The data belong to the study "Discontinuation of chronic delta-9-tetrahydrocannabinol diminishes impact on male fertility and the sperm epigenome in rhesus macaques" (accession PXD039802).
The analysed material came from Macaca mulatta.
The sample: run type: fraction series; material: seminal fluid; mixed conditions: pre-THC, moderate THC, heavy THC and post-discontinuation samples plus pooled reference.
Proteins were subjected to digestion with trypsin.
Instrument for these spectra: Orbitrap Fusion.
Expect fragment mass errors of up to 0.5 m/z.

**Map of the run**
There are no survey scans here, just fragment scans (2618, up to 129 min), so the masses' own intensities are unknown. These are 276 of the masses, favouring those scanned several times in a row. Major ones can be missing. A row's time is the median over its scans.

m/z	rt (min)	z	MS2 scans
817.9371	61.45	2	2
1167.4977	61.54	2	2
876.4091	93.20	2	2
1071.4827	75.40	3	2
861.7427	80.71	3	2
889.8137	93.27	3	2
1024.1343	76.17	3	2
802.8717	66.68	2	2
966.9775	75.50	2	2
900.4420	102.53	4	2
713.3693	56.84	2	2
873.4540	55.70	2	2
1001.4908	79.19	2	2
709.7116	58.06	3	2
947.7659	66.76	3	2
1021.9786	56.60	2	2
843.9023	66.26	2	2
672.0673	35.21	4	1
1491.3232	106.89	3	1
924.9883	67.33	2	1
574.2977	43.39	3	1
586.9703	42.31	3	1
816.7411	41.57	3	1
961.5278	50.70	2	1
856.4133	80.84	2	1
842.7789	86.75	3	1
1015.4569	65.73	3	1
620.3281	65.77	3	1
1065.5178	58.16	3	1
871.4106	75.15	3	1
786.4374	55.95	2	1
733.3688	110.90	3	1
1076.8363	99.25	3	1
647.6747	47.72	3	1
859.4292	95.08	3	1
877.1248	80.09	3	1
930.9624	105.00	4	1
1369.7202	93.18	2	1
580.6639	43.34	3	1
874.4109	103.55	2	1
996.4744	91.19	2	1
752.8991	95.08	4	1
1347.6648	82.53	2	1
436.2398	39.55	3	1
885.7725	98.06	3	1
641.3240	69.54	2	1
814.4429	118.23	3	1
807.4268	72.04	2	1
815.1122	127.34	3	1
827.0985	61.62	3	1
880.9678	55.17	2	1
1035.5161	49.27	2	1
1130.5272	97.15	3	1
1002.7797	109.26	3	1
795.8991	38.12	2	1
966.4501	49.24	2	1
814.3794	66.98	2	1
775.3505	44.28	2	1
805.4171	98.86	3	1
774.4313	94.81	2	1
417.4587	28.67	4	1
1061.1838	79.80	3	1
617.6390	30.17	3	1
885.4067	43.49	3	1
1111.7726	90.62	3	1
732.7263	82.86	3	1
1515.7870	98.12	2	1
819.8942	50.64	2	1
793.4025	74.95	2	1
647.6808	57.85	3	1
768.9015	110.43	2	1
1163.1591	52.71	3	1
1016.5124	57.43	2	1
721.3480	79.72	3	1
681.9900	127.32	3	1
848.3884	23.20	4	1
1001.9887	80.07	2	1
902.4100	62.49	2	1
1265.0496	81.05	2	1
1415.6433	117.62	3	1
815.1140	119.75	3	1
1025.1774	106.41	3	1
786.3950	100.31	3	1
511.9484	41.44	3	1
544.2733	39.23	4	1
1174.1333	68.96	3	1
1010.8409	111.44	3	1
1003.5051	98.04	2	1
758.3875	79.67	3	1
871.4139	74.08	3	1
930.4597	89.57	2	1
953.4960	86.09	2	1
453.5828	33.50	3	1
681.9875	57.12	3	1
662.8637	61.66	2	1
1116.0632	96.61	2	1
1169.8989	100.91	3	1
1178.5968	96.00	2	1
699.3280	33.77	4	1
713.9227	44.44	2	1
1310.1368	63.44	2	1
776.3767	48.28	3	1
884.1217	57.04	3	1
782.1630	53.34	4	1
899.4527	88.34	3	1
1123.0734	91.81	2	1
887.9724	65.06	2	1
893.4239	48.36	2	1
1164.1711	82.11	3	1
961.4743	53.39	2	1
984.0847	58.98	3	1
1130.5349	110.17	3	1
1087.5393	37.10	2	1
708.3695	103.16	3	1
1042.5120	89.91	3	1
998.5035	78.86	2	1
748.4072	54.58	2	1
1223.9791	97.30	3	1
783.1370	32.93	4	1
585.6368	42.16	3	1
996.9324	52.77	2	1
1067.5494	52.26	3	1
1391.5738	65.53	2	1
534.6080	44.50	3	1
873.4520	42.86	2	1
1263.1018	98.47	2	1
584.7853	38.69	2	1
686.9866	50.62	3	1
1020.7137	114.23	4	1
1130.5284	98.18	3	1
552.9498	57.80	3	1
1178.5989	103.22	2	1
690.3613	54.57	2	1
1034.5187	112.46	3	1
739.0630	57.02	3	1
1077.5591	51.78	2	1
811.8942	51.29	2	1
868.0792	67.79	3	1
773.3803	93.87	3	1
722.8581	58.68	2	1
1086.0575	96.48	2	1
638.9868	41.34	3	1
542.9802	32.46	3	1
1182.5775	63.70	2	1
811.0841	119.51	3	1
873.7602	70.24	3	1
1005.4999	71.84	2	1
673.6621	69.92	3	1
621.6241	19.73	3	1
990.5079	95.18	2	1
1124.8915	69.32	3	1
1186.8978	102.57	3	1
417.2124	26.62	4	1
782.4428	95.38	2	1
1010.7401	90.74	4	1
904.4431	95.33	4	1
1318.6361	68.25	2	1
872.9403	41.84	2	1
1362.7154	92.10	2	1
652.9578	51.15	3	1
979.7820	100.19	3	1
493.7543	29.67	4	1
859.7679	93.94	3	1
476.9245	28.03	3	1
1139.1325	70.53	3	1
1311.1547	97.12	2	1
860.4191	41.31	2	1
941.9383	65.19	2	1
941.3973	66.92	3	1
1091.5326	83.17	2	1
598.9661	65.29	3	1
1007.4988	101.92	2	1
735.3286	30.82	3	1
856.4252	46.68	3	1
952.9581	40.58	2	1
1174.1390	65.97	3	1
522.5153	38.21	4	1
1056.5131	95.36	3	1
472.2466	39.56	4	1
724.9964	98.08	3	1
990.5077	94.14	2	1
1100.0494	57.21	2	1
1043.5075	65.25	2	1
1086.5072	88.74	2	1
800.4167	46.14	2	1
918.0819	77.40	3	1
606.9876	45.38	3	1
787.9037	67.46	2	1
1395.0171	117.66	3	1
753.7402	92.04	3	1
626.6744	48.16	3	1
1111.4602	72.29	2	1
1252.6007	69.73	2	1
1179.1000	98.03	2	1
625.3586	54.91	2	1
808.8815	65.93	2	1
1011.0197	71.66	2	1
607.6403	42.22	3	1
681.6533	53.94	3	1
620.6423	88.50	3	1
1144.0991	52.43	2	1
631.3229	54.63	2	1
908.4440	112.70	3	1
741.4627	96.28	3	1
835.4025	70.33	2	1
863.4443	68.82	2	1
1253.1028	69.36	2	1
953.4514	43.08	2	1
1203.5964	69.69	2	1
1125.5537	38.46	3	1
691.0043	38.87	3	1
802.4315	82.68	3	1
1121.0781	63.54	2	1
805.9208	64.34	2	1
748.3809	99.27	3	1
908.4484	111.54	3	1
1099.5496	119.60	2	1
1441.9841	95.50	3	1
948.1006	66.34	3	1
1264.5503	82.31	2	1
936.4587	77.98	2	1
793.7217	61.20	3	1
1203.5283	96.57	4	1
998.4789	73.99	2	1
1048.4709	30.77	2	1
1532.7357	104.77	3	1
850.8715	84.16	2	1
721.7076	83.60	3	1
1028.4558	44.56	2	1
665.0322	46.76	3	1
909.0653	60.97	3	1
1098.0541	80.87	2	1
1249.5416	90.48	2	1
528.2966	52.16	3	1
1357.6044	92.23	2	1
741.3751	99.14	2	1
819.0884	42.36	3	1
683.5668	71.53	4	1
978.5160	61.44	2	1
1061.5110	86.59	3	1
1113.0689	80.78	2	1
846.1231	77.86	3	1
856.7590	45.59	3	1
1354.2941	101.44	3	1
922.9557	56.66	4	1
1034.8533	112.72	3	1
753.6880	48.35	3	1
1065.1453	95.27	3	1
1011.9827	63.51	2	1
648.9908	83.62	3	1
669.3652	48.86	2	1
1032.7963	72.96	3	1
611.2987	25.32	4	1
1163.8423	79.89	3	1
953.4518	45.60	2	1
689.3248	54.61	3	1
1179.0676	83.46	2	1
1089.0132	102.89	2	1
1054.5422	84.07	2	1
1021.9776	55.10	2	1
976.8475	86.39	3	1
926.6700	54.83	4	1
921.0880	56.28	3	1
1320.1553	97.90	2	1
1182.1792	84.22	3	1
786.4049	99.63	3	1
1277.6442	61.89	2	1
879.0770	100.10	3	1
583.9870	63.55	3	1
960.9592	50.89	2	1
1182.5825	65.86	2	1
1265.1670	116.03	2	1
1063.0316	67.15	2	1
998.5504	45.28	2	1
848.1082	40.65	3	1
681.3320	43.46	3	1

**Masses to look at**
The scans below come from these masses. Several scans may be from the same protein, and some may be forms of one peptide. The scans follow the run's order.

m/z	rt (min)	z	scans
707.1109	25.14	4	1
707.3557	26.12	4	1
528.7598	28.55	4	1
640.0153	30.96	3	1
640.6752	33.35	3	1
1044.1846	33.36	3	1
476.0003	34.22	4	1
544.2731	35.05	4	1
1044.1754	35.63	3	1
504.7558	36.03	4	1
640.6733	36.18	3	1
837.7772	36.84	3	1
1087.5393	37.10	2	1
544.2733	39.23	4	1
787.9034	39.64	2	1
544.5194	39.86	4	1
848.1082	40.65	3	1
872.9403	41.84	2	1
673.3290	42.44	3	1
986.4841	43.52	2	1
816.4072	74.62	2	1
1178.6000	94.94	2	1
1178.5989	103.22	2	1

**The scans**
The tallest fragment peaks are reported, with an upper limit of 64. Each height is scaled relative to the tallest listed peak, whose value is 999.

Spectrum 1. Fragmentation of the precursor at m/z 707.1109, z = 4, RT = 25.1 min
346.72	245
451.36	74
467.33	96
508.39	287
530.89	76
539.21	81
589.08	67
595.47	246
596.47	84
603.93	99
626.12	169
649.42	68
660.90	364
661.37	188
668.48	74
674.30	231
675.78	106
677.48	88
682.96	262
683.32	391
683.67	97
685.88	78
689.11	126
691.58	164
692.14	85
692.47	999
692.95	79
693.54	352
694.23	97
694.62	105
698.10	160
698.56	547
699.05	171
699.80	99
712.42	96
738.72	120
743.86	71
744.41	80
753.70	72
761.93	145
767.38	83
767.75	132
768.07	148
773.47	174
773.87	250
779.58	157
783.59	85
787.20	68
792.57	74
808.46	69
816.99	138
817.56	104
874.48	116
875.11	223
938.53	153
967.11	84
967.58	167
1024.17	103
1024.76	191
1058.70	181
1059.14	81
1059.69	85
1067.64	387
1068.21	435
Candidate sequences:
1) (+304.21)-GGQVHHGTQNPSQDQGNSPSGK(+304.21), 99%
Peak assignments:
451.36 y1
508.39 y2
595.47 y3
596.47 y3 isotope
603.93 b9(2+)
660.90 b10(2+)
683.32 b17(3+)
692.47 y4
743.86 b12-H2O(2+)
753.70 y12(2+)
779.58 y5
783.59 b5
792.57 b21(3+)
816.99 b13(2+)
874.48 y14(2+) or b14(2+)
938.53 b15(2+)
967.11 b16(2+)
1024.17 b17(2+)
1067.64 b18(2+)

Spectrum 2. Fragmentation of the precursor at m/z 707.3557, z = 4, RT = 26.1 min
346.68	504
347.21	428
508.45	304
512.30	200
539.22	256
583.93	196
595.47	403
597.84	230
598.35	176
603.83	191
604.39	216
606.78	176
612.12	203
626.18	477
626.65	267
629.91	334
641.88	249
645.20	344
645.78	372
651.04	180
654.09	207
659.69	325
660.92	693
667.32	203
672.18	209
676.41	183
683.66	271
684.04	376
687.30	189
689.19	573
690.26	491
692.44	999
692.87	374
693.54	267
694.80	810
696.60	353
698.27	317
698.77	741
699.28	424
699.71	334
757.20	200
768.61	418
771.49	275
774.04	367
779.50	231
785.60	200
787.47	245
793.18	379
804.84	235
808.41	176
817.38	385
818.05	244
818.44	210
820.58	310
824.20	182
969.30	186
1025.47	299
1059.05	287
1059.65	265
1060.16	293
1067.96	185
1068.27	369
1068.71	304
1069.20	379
Candidate sequences:
1) (+304.21)-GGQVHHGTQNPSQ(+0.98)DQGNSPSGK(+304.21), 35%
2) (+304.21)-GGQVHHGTQNPSQDQGN(+0.98)SPSGK(+304.21), 30%
3) (+304.21)-GGQVHHGTQNPSQDQ(+0.98)GNSPSGK(+304.21), 15%
4) (+304.21)-GGQVHHGTQN(+0.98)PSQDQGNSPSGK(+304.21), 5%
These differ only in where the modification sits.
Peak assignments for the leading candidate:
508.45 y2
583.93 b14(3+)
595.47 y3
603.83 b9(2+)
626.65 b15(3+)
660.92 b10(2+)
683.66 b17(3+)
692.44 y4
774.04 b20(3+)
779.50 y5
817.38 b13(2+)
1059.05 b18-H2O(2+)
1068.27 b18(2+)

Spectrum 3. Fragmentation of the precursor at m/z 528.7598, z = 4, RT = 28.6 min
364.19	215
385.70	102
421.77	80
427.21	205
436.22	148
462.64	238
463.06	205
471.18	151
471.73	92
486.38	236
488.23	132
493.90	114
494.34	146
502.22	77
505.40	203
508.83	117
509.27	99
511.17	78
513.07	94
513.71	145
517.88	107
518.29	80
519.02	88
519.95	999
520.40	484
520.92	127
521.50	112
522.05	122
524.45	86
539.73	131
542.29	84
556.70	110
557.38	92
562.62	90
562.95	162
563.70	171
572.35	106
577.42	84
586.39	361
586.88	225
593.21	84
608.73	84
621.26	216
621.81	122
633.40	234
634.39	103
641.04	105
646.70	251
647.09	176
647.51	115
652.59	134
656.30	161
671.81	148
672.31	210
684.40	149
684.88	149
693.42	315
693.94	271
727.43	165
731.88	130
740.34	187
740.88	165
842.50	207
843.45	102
Candidate sequences:
1) (+304.21)-SIQHTYHVDANDHDR, 99%
Peak assignments:
421.77 y7(2+)
427.21 y3
505.40 b2
539.73 y9(2+)
542.29 y4
586.39 b7(2+)
633.40 b3
634.39 b3 isotope
656.30 y5
671.81 y11(2+)
693.42 b9(2+)
727.43 y6
740.34 y12(2+)

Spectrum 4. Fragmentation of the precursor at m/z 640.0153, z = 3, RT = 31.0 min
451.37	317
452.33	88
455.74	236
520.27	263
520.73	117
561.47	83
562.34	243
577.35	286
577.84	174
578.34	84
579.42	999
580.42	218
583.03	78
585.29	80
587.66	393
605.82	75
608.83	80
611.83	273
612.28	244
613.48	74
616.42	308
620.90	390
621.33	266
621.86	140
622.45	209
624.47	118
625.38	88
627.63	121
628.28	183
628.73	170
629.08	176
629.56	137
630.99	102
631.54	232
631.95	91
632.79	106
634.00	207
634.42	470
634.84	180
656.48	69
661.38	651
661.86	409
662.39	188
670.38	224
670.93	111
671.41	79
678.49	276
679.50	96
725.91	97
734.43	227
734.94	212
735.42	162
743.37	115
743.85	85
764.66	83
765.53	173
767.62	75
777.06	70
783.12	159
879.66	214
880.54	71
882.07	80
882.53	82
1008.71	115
Candidate sequences:
1) (+304.21)-QPNHEENSVQK(+304.21), 99%
Peak assignments:
451.37 y1
452.33 y1 isotope
455.74 b5(2+)
520.27 b6(2+)
577.35 b7(2+)
579.42 y2
580.42 y2 isotope
616.42 a3
620.90 b8(2+)
634.42 parent-H2O(3+)
661.38 b9-H2O(2+) or y3-NH3
670.38 b9(2+)
678.49 y3
679.50 y3 isotope
734.43 b10(2+) or y10-H2O(2+)
743.37 y10(2+)
765.53 y4
879.66 y5
880.54 y5 isotope
1008.71 y6

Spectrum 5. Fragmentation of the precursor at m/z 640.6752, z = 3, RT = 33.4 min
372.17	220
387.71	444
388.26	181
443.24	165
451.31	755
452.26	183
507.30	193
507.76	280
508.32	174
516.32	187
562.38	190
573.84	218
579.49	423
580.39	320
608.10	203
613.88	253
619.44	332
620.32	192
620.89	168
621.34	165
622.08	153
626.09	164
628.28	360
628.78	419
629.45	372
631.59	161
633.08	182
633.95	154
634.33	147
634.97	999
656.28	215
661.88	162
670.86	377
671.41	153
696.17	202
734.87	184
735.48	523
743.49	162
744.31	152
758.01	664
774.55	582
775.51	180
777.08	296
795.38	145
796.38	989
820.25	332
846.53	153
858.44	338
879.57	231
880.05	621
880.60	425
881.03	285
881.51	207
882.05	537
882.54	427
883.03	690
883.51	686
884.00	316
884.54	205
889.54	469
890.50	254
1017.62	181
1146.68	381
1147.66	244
Candidate sequences:
1) (+304.21)-NLNQDQEHGQ(+0.98)K(+304.21), 90%
Peak assignments:
451.31 y1
516.32 y6(2+)
573.84 y7(2+) or b7(2+)
619.44 y3-H2O
634.97 parent-H2O(3+)
661.88 b9-H2O(2+)
670.86 b9(2+)
735.48 b10(2+)
774.55 y4 or b4
889.54 b5
890.50 b5 isotope
1017.62 b6
1146.68 y7 or b7

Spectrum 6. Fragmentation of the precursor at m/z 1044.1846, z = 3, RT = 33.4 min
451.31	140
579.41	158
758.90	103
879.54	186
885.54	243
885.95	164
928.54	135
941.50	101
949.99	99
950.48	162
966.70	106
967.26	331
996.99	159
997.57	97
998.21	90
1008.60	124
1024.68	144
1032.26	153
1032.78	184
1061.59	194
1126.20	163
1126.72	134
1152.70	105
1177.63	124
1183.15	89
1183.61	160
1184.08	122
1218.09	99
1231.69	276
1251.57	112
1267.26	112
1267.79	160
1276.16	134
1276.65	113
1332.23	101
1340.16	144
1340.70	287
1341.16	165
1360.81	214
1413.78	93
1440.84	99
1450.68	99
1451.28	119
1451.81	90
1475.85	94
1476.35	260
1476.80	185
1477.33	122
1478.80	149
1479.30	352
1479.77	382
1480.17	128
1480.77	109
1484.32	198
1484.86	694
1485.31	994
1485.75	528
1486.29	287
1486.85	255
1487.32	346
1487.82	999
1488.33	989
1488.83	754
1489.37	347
Candidate sequences:
1) (+304.21)-GSYQSSSTEERQPNHEENSVQK(+304.21) picked at isotope +1, 99%
Peak assignments:
451.31 y1
579.41 y2
758.90 b11(2+)
879.54 y5
885.54 y12(2+)
928.54 b14(2+)
950.48 y13(2+)
996.99 b15(2+)
1008.60 y6
1061.59 b16(2+)
1126.20 b17(2+)
1183.15 b18(2+)
1231.69 b9
1267.26 b20-H2O(2+)
1276.16 b20(2+)
1340.16 b21(2+)
1341.16 y20(2+)
1360.81 b10

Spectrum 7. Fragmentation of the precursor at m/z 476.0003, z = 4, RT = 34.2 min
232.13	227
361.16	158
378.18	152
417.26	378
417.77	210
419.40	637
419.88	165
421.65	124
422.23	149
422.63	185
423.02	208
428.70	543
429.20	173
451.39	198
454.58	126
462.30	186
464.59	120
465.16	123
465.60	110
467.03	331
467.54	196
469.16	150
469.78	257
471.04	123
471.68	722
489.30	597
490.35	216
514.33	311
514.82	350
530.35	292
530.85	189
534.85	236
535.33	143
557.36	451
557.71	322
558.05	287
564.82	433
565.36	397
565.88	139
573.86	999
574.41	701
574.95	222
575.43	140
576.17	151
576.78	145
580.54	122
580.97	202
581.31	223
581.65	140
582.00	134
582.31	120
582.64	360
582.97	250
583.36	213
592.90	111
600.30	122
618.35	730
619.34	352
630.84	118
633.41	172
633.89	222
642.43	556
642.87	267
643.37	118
Candidate sequences:
1) (+304.21)-REQDLLSHEQEGR, 99%
Peak assignments:
232.13 y2
361.16 y3
378.18 y6(2+)
417.26 b4(2+)
489.30 y4
490.35 y4 isotope
530.35 b6(2+)
534.85 y9(2+)
573.86 b7(2+)
618.35 y5
619.34 y5 isotope
642.43 b8(2+)

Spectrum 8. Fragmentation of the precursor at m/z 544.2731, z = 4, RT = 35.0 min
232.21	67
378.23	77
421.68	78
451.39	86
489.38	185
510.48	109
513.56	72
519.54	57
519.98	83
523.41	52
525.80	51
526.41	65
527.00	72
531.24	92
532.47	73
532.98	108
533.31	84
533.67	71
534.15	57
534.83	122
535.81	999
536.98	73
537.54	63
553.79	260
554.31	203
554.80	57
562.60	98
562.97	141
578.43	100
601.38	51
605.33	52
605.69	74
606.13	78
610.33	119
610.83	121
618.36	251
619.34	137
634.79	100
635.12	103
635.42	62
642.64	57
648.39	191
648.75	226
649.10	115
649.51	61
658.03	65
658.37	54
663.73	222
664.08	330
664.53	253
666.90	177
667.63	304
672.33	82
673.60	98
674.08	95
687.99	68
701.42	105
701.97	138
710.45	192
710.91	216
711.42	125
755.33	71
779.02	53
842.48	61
Against scan 7, this peptide measures about 273.09 Da heavier. Recurring here: scan 7's y2, y4, y5 and y9(2+). Moved by the same mass, divided by the ion's charge: scan 7's b4(2+) to 553.79 (b7(2+) here), b6(2+) to 666.90 (b9(2+) here), b7(2+) to 710.45 (b10(2+) here), b8(2+) to 779.02 (b11(2+) here).
Candidate sequences:
1) (+304.21)-SADREQDLLSHEQEGR, 99%
Peak assignments:
232.21 y2
489.38 y4
534.83 y9(2+)
553.79 b7(2+)
578.43 b3
610.33 b8(2+)
618.36 y5
666.90 b9(2+)
701.42 b10-H2O(2+)
710.45 b10(2+)
755.33 y6
779.02 b11(2+)
842.48 y7

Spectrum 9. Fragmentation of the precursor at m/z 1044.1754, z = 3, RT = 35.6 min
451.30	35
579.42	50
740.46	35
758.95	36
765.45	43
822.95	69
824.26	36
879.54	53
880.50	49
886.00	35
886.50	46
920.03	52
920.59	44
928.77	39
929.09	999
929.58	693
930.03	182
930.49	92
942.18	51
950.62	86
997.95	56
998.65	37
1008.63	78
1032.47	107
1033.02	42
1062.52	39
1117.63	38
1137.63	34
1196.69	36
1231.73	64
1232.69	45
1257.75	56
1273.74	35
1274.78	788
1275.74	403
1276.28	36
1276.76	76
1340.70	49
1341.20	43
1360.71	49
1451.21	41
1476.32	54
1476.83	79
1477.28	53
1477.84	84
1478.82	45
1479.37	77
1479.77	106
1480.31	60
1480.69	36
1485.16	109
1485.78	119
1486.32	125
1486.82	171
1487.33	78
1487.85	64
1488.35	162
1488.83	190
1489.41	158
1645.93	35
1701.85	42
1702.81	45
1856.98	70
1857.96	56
Against scan 4, the neutral mass is about 1212.48 Da heavier. Recurring here: scan 4's y1, y2, y4, y5 and y6.
Candidate sequences:
1) (+304.21)-GSYQSSSTEERQPN(+0.98)HEENSVQK(+304.21), 90%
2) (+304.21)-GSYQSSSTEERQ(+0.98)PNHEENSVQK(+304.21), 5%
These differ only in where the modification sits.
Peak assignments for the leading candidate:
451.30 y1
579.42 y2
740.46 b4
758.95 b11(2+)
765.45 y4
822.95 b12(2+)
879.54 y5
886.00 y12(2+)
920.03 b14-H2O(2+)
929.09 b14(2+)
950.62 y13(2+)
1008.63 y6
1117.63 b17-H2O(2+)
1137.63 y7
1231.73 b9
1232.69 b9 isotope
1257.75 y8-NH3
1274.78 y8
1275.74 y8 isotope
1340.70 b21(2+)
1360.71 b10
1486.82 y10
1488.83 a11
1856.98 b14
1857.96 b14 isotope

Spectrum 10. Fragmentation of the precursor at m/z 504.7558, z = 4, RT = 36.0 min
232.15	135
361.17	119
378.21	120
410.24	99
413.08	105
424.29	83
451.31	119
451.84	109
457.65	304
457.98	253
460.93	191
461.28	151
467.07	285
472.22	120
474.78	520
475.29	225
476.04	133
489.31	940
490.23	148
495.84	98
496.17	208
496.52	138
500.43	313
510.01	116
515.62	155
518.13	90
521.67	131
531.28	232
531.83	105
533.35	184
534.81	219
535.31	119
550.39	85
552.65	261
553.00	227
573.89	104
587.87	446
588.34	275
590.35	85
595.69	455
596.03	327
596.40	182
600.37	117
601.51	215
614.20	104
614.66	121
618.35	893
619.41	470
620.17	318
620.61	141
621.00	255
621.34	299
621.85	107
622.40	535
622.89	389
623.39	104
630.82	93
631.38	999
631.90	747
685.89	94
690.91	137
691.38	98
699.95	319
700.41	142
Against scan 7, this peptide measures about 115.02 Da heavier. The peaks in common include that scan's y2, y3, y4, y5 and y9(2+). Shifted by that mass, divided by the ion's charge: that scan's b4(2+) to 474.78 (b5(2+) here), b6(2+) to 587.87 (b7(2+) here), b7(2+) to 631.38 (b8(2+) here), b8(2+) to 699.95 (b9(2+) here).
Candidate sequences:
1) (+304.21)-DREQDLLSHEQEGR, 99%
Peak assignments:
232.15 y2
361.17 y3
474.78 b5(2+)
489.31 y4
490.23 y4 isotope
500.43 parent-H2O(4+)
534.81 y9(2+)
587.87 b7(2+)
595.69 b12(3+)
618.35 y5
619.41 y5 isotope
631.38 b8(2+)
699.95 b9(2+)

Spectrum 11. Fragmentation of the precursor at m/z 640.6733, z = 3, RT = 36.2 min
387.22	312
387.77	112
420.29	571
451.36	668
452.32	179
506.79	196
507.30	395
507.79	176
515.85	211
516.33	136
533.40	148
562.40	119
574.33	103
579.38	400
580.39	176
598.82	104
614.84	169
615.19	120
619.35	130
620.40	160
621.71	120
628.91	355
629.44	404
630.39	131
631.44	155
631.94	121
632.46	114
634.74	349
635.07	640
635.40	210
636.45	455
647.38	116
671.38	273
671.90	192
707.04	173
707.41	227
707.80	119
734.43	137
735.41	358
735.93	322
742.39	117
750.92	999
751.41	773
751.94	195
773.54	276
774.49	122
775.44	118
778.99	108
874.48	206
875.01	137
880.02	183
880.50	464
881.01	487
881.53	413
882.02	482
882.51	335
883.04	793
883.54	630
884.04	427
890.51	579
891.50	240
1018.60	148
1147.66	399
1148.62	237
The same precursor as scan 5, but 3 min later. A modification may sit on another residue here, which would move the fragments between the two sites. Shared peaks include that scan's b10(2+), y1 and y6(2+).
Candidate sequences:
1) (+304.21)-N(+0.98)LNQDQEHGQK(+304.21), 98%
Peak assignments:
420.29 b1
451.36 y1
452.32 y1 isotope
515.85 y6(2+)
533.40 b2
562.40 y2-NH3
574.33 b7(2+)
579.38 y2
580.39 y2 isotope
619.35 a3 or y3-NH3
629.44 b3-H2O
635.07 parent-H2O(3+)
636.45 y3
647.38 b3
671.38 b9(2+)
735.41 b10(2+)
750.92 y10(2+)
773.54 y4
774.49 y4 isotope
890.51 b5
891.50 b5 isotope
1018.60 b6
1147.66 b7
1148.62 b7 isotope

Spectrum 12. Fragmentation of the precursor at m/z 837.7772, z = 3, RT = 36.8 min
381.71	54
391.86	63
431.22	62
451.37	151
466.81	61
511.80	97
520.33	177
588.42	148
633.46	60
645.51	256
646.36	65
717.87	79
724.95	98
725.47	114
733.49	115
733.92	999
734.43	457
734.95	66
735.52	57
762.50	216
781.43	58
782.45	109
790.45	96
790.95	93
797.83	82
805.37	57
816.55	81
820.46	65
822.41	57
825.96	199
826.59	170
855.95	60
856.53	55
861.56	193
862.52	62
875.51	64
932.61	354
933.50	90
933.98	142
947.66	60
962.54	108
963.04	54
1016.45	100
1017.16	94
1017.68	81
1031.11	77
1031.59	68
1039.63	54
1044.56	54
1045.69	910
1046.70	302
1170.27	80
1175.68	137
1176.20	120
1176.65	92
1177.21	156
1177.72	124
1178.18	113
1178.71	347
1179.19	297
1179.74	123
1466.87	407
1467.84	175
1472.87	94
Candidate sequences:
1) (+304.21)-SQNQVAIPSQDQEHGHK(+304.21), 99%
Peak assignments:
391.86 y4(2+)
451.37 y1
466.81 b6(2+)
520.33 b2 or y6(2+)
588.42 y2
645.51 y3
646.36 y3 isotope
724.95 y10-H2O(2+)
733.92 y10(2+)
762.50 b4
782.45 y4
790.45 y11(2+)
825.96 y12(2+)
856.53 b13-H2O(2+)
861.56 b5
862.52 b5 isotope
875.51 y13(2+)
932.61 b6
933.50 b6 isotope
933.98 b14(2+)
962.54 b15(2+)
1031.11 b16(2+)
1039.63 y6
1045.69 b7
1046.70 b7 isotope
1466.87 y10
1467.84 y10 isotope
1472.87 b11

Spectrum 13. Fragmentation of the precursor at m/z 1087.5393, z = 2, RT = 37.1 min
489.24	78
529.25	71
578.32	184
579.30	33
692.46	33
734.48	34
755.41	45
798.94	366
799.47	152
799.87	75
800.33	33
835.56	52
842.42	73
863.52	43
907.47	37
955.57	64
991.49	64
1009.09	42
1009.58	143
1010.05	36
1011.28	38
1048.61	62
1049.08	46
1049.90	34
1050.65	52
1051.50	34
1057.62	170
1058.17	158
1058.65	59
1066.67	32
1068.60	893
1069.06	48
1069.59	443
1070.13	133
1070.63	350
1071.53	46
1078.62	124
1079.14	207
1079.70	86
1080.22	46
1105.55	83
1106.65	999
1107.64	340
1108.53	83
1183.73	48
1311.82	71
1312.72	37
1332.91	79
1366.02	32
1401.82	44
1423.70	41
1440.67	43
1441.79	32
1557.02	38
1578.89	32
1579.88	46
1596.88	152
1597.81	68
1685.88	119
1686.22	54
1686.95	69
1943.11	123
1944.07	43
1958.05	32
Same neutral mass as scan 8, in a different charge state, but 2 min later. Recurring here: that scan's b3, y4, y6 and y7.
Candidate sequences:
1) (+304.21)-SADREQDLLSHEQEGR, 99%
Peak assignments:
489.24 y4
578.32 b3
579.30 b3 isotope
734.48 b4
755.41 y6
798.94 y13(2+)
835.56 a5
842.42 y7
863.52 b5
955.57 y8
991.49 b6
1050.65 y9-H2O
1068.60 y9
1106.65 b7
1107.64 b7 isotope
1183.73 y10
1311.82 y11
1312.72 y11 isotope
1332.91 b9
1401.82 b10-H2O
1423.70 y12-NH3
1440.67 y12
1441.79 y12 isotope
1557.02 b11
1578.89 y13-H2O
1579.88 y13-NH3
1596.88 y13
1597.81 y13 isotope
1685.88 b12
1943.11 b14
1944.07 b14 isotope

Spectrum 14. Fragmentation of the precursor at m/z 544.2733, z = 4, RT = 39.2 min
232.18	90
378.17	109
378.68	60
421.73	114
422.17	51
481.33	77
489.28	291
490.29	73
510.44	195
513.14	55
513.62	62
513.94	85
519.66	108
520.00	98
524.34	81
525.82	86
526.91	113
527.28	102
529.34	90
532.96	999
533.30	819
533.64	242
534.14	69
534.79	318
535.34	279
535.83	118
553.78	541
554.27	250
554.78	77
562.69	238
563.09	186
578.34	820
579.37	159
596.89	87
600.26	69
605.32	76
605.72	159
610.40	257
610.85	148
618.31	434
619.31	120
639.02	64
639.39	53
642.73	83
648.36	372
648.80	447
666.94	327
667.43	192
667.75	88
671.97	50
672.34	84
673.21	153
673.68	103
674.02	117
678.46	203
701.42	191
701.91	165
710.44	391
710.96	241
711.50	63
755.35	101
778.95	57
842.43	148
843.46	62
The same neutral mass as scan 13, at another charge, but 2 min later. Recurring here: scan 13's b3, y4, y6 and y7.
Candidate sequences:
1) (+304.21)-SADREQDLLSHEQEGR, 99%
Peak assignments:
232.18 y2
489.28 y4
490.29 y4 isotope
532.96 y13(3+)
534.79 y9(2+)
553.78 b7(2+)
578.34 b3
579.37 b3 isotope
600.26 y5-H2O
610.40 b8(2+)
618.31 y5
619.31 y5 isotope
648.36 b14(3+)
666.94 b9(2+)
710.44 b10(2+)
755.35 y6
778.95 b11(2+)
842.43 y7

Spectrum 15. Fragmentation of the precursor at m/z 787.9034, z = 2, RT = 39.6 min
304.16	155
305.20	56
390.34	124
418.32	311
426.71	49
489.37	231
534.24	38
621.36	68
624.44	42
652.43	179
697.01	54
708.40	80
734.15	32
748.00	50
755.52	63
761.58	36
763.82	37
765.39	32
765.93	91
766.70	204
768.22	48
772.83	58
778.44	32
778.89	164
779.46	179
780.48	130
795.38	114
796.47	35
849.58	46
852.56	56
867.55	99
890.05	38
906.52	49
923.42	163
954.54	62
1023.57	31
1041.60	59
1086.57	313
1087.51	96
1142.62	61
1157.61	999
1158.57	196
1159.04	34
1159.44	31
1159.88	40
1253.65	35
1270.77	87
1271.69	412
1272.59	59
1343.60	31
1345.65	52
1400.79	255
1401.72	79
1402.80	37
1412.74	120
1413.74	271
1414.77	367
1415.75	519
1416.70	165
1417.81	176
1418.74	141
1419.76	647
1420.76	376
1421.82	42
Candidate sequences:
1) (+304.21)-IAYQSSSTEER, 99%
Peak assignments:
304.16 y2
390.34 a1
418.32 b1
489.37 b2
534.24 y4
621.36 y5
624.44 a3
652.43 b3
708.40 y6
778.44 y7-NH3
778.89 parent-H2O(2+)
780.48 b4
795.38 y7
796.47 y7 isotope
849.58 b5-H2O
867.55 b5
923.42 y8
954.54 b6
1023.57 b7-H2O
1041.60 b7
1086.57 y9
1087.51 y9 isotope
1142.62 b8
1157.61 y10
1158.57 y10 isotope
1253.65 b9-H2O
1271.69 b9
1272.59 b9 isotope
1400.79 b10
1401.72 b10 isotope

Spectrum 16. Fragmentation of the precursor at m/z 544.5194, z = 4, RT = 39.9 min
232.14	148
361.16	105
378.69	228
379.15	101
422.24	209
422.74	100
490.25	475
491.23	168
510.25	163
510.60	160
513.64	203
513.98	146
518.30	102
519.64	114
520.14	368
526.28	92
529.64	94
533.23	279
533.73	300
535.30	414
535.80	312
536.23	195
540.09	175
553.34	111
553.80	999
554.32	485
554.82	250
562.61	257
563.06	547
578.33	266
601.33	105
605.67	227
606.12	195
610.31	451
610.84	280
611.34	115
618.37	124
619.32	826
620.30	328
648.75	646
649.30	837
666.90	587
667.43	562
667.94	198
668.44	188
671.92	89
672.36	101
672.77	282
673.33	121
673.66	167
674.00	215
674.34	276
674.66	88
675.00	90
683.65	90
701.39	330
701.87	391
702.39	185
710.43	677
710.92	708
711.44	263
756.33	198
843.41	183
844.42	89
Compared with scan 14, this peptide measures about 0.98 Da heavier. The peaks in common include scan 14's b3, b7(2+), b8(2+), b9(2+), b10(2+) and y2.
Candidate sequences:
1) (+304.21)-SADREQDLLSHEQ(+0.98)EGR, 98%
Peak assignments:
232.14 y2
361.16 y3
490.25 y4
491.23 y4 isotope
535.30 y9(2+)
553.80 b7(2+)
578.33 b3
601.33 y5-H2O or b8-H2O(2+)
610.31 b8(2+)
619.32 y5
620.30 y5 isotope
666.90 b9(2+)
710.43 b10(2+)
756.33 y6
843.41 y7
844.42 y7 isotope

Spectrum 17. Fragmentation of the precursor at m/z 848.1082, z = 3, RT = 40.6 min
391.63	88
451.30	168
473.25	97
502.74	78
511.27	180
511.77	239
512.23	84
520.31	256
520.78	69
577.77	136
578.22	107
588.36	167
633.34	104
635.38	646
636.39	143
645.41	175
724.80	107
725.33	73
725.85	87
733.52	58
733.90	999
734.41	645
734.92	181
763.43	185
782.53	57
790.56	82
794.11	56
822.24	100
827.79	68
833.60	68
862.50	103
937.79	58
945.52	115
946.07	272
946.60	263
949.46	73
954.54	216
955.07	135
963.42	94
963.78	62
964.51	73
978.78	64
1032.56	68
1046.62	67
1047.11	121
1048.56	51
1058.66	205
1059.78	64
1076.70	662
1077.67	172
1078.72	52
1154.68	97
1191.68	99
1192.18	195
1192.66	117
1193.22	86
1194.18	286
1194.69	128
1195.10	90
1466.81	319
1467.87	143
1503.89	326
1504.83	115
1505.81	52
Candidate sequences:
1) (+304.21)-SQN(+0.98)QVTIPSQDQEHGHK(+304.21), 65%
2) (+304.21)-SQ(+0.98)NQVTIPSQDQEHGHK(+304.21), 30%
These differ only in where the modification sits.
Peak assignments for the leading candidate:
451.30 y1
520.31 b2
520.78 y6(2+)
588.36 y2
635.38 b3
636.39 b3 isotope
645.41 y3
733.90 y10(2+)
763.43 b4
782.53 y4
790.56 y11(2+)
862.50 b5
945.52 b6-H2O or y14-H2O(2+)
949.46 b14(2+)
954.54 y14(2+)
963.42 b6
1046.62 b16(2+)
1048.56 a7
1058.66 b7-H2O
1059.78 b7-H2O isotope
1154.68 y7
1466.81 y10
1467.87 y10 isotope
1503.89 b11
1504.83 b11 isotope

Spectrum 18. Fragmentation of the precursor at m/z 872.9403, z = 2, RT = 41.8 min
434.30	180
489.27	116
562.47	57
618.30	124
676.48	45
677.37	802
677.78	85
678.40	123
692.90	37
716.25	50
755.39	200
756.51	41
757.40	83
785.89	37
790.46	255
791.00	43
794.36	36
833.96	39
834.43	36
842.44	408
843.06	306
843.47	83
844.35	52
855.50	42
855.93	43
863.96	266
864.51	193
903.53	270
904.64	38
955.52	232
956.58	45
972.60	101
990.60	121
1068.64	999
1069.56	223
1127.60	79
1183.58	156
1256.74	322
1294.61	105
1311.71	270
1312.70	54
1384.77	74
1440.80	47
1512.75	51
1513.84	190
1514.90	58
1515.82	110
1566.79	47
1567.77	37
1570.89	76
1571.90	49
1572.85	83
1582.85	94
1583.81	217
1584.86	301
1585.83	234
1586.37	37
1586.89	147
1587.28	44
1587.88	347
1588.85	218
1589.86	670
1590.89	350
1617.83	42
Against scan 8, this peptide measures about 429.20 Da lighter. Recurring here: scan 8's y4, y5, y6 and y7.
Candidate sequences:
1) (+304.21)-EQDLLSHEQEGR, 99%
Peak assignments:
434.30 b1
489.27 y4
562.47 b2
618.30 y5
677.37 b3
692.90 b9(2+)
755.39 y6
756.51 y6 isotope
757.40 b10(2+)
785.89 b11(2+)
790.46 b4
842.44 y7
863.96 parent-H2O(2+)
903.53 b5
904.64 b5 isotope
955.52 y8
956.58 y8 isotope
972.60 b6-H2O
990.60 b6
1068.64 y9
1069.56 y9 isotope
1127.60 b7
1183.58 y10
1256.74 b8
1294.61 y11-NH3
1311.71 y11
1312.70 y11 isotope
1384.77 b9
1513.84 b10
1514.90 b10 isotope
1570.89 b11
1571.90 b11 isotope

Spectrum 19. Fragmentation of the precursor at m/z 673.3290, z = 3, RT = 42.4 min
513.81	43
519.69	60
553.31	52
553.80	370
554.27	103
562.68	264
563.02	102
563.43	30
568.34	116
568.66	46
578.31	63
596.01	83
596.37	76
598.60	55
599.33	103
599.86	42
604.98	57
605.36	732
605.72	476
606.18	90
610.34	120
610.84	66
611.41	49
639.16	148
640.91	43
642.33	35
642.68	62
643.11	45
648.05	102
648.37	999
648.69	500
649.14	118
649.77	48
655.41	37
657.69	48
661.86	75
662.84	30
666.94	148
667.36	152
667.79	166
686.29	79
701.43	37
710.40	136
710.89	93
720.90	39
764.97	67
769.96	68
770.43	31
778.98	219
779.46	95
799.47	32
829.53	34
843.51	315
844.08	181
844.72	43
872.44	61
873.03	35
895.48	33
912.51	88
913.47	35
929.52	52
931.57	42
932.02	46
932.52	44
Compared with scan 8, the neutral mass is about 156.10 Da lighter. Shared peaks include scan 8's b7(2+), b8(2+), b9(2+) and b10(2+). Moved by the same mass: that scan's y6 to 599.33 (y5 here), y7 to 686.29 (y6 here).
Candidate sequences:
1) (+304.21)-SADREQDLLSHEQEG, 99%
Peak assignments:
553.80 b7(2+)
599.33 y5
605.36 b13(3+)
610.34 b8(2+)
648.37 b14(3+)
666.94 b9(2+)
686.29 y6
710.40 b10(2+)
799.47 y7
843.51 b12(2+)
912.51 y8
913.47 y8 isotope

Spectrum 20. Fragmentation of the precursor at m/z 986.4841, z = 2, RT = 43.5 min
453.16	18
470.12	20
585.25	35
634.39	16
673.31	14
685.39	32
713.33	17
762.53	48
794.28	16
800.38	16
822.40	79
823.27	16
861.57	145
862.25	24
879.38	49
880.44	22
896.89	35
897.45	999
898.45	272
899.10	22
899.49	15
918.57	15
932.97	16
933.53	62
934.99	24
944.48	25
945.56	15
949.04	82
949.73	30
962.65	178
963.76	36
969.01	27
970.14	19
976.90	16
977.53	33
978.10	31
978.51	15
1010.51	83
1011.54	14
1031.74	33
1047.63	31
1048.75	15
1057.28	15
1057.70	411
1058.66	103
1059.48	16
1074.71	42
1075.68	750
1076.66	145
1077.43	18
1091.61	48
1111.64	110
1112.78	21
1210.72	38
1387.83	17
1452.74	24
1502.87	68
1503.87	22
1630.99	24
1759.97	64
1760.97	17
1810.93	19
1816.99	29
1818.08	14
Candidate sequences:
1) (+304.21)-SQNQVTIPSQDQEHG, 99%
Peak assignments:
585.25 y5
634.39 b3
713.33 y6
762.53 b4
861.57 b5
879.38 y8-H2O
897.45 y8
898.45 y8 isotope
944.48 b6-H2O
949.04 b14(2+)
962.65 b6
963.76 b6 isotope
977.53 parent-H2O(2+)
1010.51 y9
1011.54 y9 isotope
1047.63 a7
1057.70 b7-H2O
1075.68 b7
1076.66 b7 isotope
1111.64 y10
1112.78 y10 isotope
1210.72 y11
1387.83 b10
1452.74 y13
1502.87 b11
1503.87 b11 isotope
1630.99 b12
1759.97 b13
1760.97 b13 isotope

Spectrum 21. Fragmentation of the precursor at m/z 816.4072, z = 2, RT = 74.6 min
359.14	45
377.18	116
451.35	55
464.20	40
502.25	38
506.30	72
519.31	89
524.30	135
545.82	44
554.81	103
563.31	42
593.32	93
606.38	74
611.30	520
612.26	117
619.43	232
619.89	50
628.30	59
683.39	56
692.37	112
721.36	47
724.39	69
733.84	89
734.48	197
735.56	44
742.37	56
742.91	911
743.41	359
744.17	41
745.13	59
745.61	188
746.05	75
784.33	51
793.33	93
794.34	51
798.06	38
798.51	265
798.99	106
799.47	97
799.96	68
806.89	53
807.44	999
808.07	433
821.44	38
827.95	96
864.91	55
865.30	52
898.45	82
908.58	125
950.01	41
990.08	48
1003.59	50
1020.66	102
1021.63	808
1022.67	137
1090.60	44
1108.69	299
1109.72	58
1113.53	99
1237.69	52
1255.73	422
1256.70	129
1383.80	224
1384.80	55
Candidate sequences:
1) (+304.21)-DVSQSSLSFQTE, 99%
Peak assignments:
359.14 y3-H2O
377.18 y3
506.30 y4-H2O
519.31 b2
524.30 y4
593.32 y5-H2O
606.38 b3
611.30 y5
612.26 y5 isotope
724.39 y6
734.48 b4
735.56 b4 isotope
807.44 parent-H2O(2+)
821.44 b5
898.45 y8
908.58 b6
1003.59 b7-H2O
1021.63 b7
1022.67 b7 isotope
1090.60 b8-H2O
1108.69 b8
1109.72 b8 isotope
1113.53 y10
1237.69 b9-H2O
1255.73 b9
1256.70 b9 isotope
1383.80 b10
1384.80 b10 isotope

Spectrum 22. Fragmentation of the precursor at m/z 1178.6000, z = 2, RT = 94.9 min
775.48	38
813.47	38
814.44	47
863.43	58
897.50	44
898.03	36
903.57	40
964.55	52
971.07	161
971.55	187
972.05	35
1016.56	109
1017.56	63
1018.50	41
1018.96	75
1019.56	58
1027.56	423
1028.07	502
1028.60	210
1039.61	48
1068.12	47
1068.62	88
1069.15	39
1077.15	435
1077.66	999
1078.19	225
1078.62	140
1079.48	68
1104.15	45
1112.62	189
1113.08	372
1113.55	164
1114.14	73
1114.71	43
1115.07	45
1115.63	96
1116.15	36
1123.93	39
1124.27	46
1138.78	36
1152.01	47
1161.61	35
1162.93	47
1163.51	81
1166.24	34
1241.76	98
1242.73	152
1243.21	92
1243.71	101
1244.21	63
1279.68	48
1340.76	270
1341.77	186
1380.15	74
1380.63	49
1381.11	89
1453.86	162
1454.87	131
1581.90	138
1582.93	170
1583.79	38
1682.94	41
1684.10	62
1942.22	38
Candidate sequences:
1) (+304.21)-TQGGSQTNYVLQTEELVAN, 90%
Peak assignments:
775.48 y7
863.43 b6
903.57 y8
964.55 b7
1016.56 y9
1017.56 y9 isotope
1078.62 b8
1079.48 b8 isotope
1115.63 y10
1241.76 b9
1340.76 b10
1341.77 b10 isotope
1453.86 b11
1454.87 b11 isotope
1581.90 b12
1682.94 b13

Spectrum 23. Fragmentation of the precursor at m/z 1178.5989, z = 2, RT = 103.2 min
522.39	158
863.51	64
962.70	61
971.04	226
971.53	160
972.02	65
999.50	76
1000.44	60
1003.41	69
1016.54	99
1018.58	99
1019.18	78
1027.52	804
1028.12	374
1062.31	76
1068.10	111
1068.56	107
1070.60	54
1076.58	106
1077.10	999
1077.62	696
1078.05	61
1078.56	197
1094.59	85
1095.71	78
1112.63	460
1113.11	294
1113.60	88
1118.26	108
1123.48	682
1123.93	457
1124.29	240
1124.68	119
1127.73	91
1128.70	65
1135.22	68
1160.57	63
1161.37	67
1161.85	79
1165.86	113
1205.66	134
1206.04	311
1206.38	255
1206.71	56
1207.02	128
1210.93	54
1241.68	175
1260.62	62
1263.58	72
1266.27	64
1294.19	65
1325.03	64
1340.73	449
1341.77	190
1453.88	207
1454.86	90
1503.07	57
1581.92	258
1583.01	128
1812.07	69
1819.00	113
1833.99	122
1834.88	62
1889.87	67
Same precursor as scan 22, but 8 min later. The peaks in common include that scan's b6, b8, b9, b10, b11, b12 and y9.
Candidate sequences:
1) (+304.21)-TQGGSQTNYVLQTEELVAN, 90%
Peak assignments:
863.51 b6
999.50 y9-NH3
1000.44 y9-NH3 isotope
1016.54 y9
1078.56 b8
1241.68 b9
1260.62 y11-H2O
1340.73 b10
1341.77 b10 isotope
1453.88 b11
1454.86 b11 isotope
1581.92 b12
1583.01 b12 isotope
1812.07 b14

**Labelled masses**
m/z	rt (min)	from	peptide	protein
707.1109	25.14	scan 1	(+304.21)-GGQVHHGTQNPSQDQGNSPSGK(+304.21)	SEMG2
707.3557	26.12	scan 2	(+304.21)-GGQVHHGTQNPSQ(+0.98)DQGNSPSGK(+304.21) (site uncertain)	SEMG2
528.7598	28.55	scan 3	(+304.21)-SIQHTYHVDANDHDR	SEMG2
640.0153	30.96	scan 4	(+304.21)-QPNHEENSVQK(+304.21)	SEMG2
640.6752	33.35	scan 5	(+304.21)-NLNQDQEHGQ(+0.98)K(+304.21)	SEMG2
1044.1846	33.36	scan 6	(+304.21)-GSYQSSSTEERQPNHEENSVQK(+304.21) picked at isotope +1	SEMG2
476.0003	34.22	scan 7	(+304.21)-REQDLLSHEQEGR	SEMG2
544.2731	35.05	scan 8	(+304.21)-SADREQDLLSHEQEGR	SEMG2
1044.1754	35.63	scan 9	(+304.21)-GSYQSSSTEERQPN(+0.98)HEENSVQK(+304.21) (site uncertain)	SEMG2
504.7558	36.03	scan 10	(+304.21)-DREQDLLSHEQEGR	SEMG2
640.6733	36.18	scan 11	(+304.21)-N(+0.98)LNQDQEHGQK(+304.21)	SEMG2
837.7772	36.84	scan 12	(+304.21)-SQNQVAIPSQDQEHGHK(+304.21)	SEMG2
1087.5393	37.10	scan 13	(+304.21)-SADREQDLLSHEQEGR	SEMG2
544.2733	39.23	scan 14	(+304.21)-SADREQDLLSHEQEGR	SEMG2
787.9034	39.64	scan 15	(+304.21)-IAYQSSSTEER	SEMG2
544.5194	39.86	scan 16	(+304.21)-SADREQDLLSHEQ(+0.98)EGR	SEMG2
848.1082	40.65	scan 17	(+304.21)-SQN(+0.98)QVTIPSQDQEHGHK(+304.21) (site uncertain)	SEMG2
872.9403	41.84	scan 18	(+304.21)-EQDLLSHEQEGR	SEMG2
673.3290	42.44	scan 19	(+304.21)-SADREQDLLSHEQEG	SEMG2
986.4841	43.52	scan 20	(+304.21)-SQNQVTIPSQDQEHG	SEMG2
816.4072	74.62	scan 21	(+304.21)-DVSQSSLSFQTE	SEMG2
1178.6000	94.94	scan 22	(+304.21)-TQGGSQTNYVLQTEELVAN	SEMG2
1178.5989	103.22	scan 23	(+304.21)-TQGGSQTNYVLQTEELVAN	SEMG2

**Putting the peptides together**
- Scans 1, 2, 3, 4, 5, 6, 7, 8, 9, 10, 11, 12, 13, 14, 15, 16, 17, 18, 19, 20, 21, 22 and 23: 16 peptides of Semenogelin-2 (SEMG2, Q95196). These scans cover residues 64-78, 132-153, 186-204, 276-286, 290-311, 330-346, 510-526, 590-600, 612-623 and 654-669 of its 706 residues.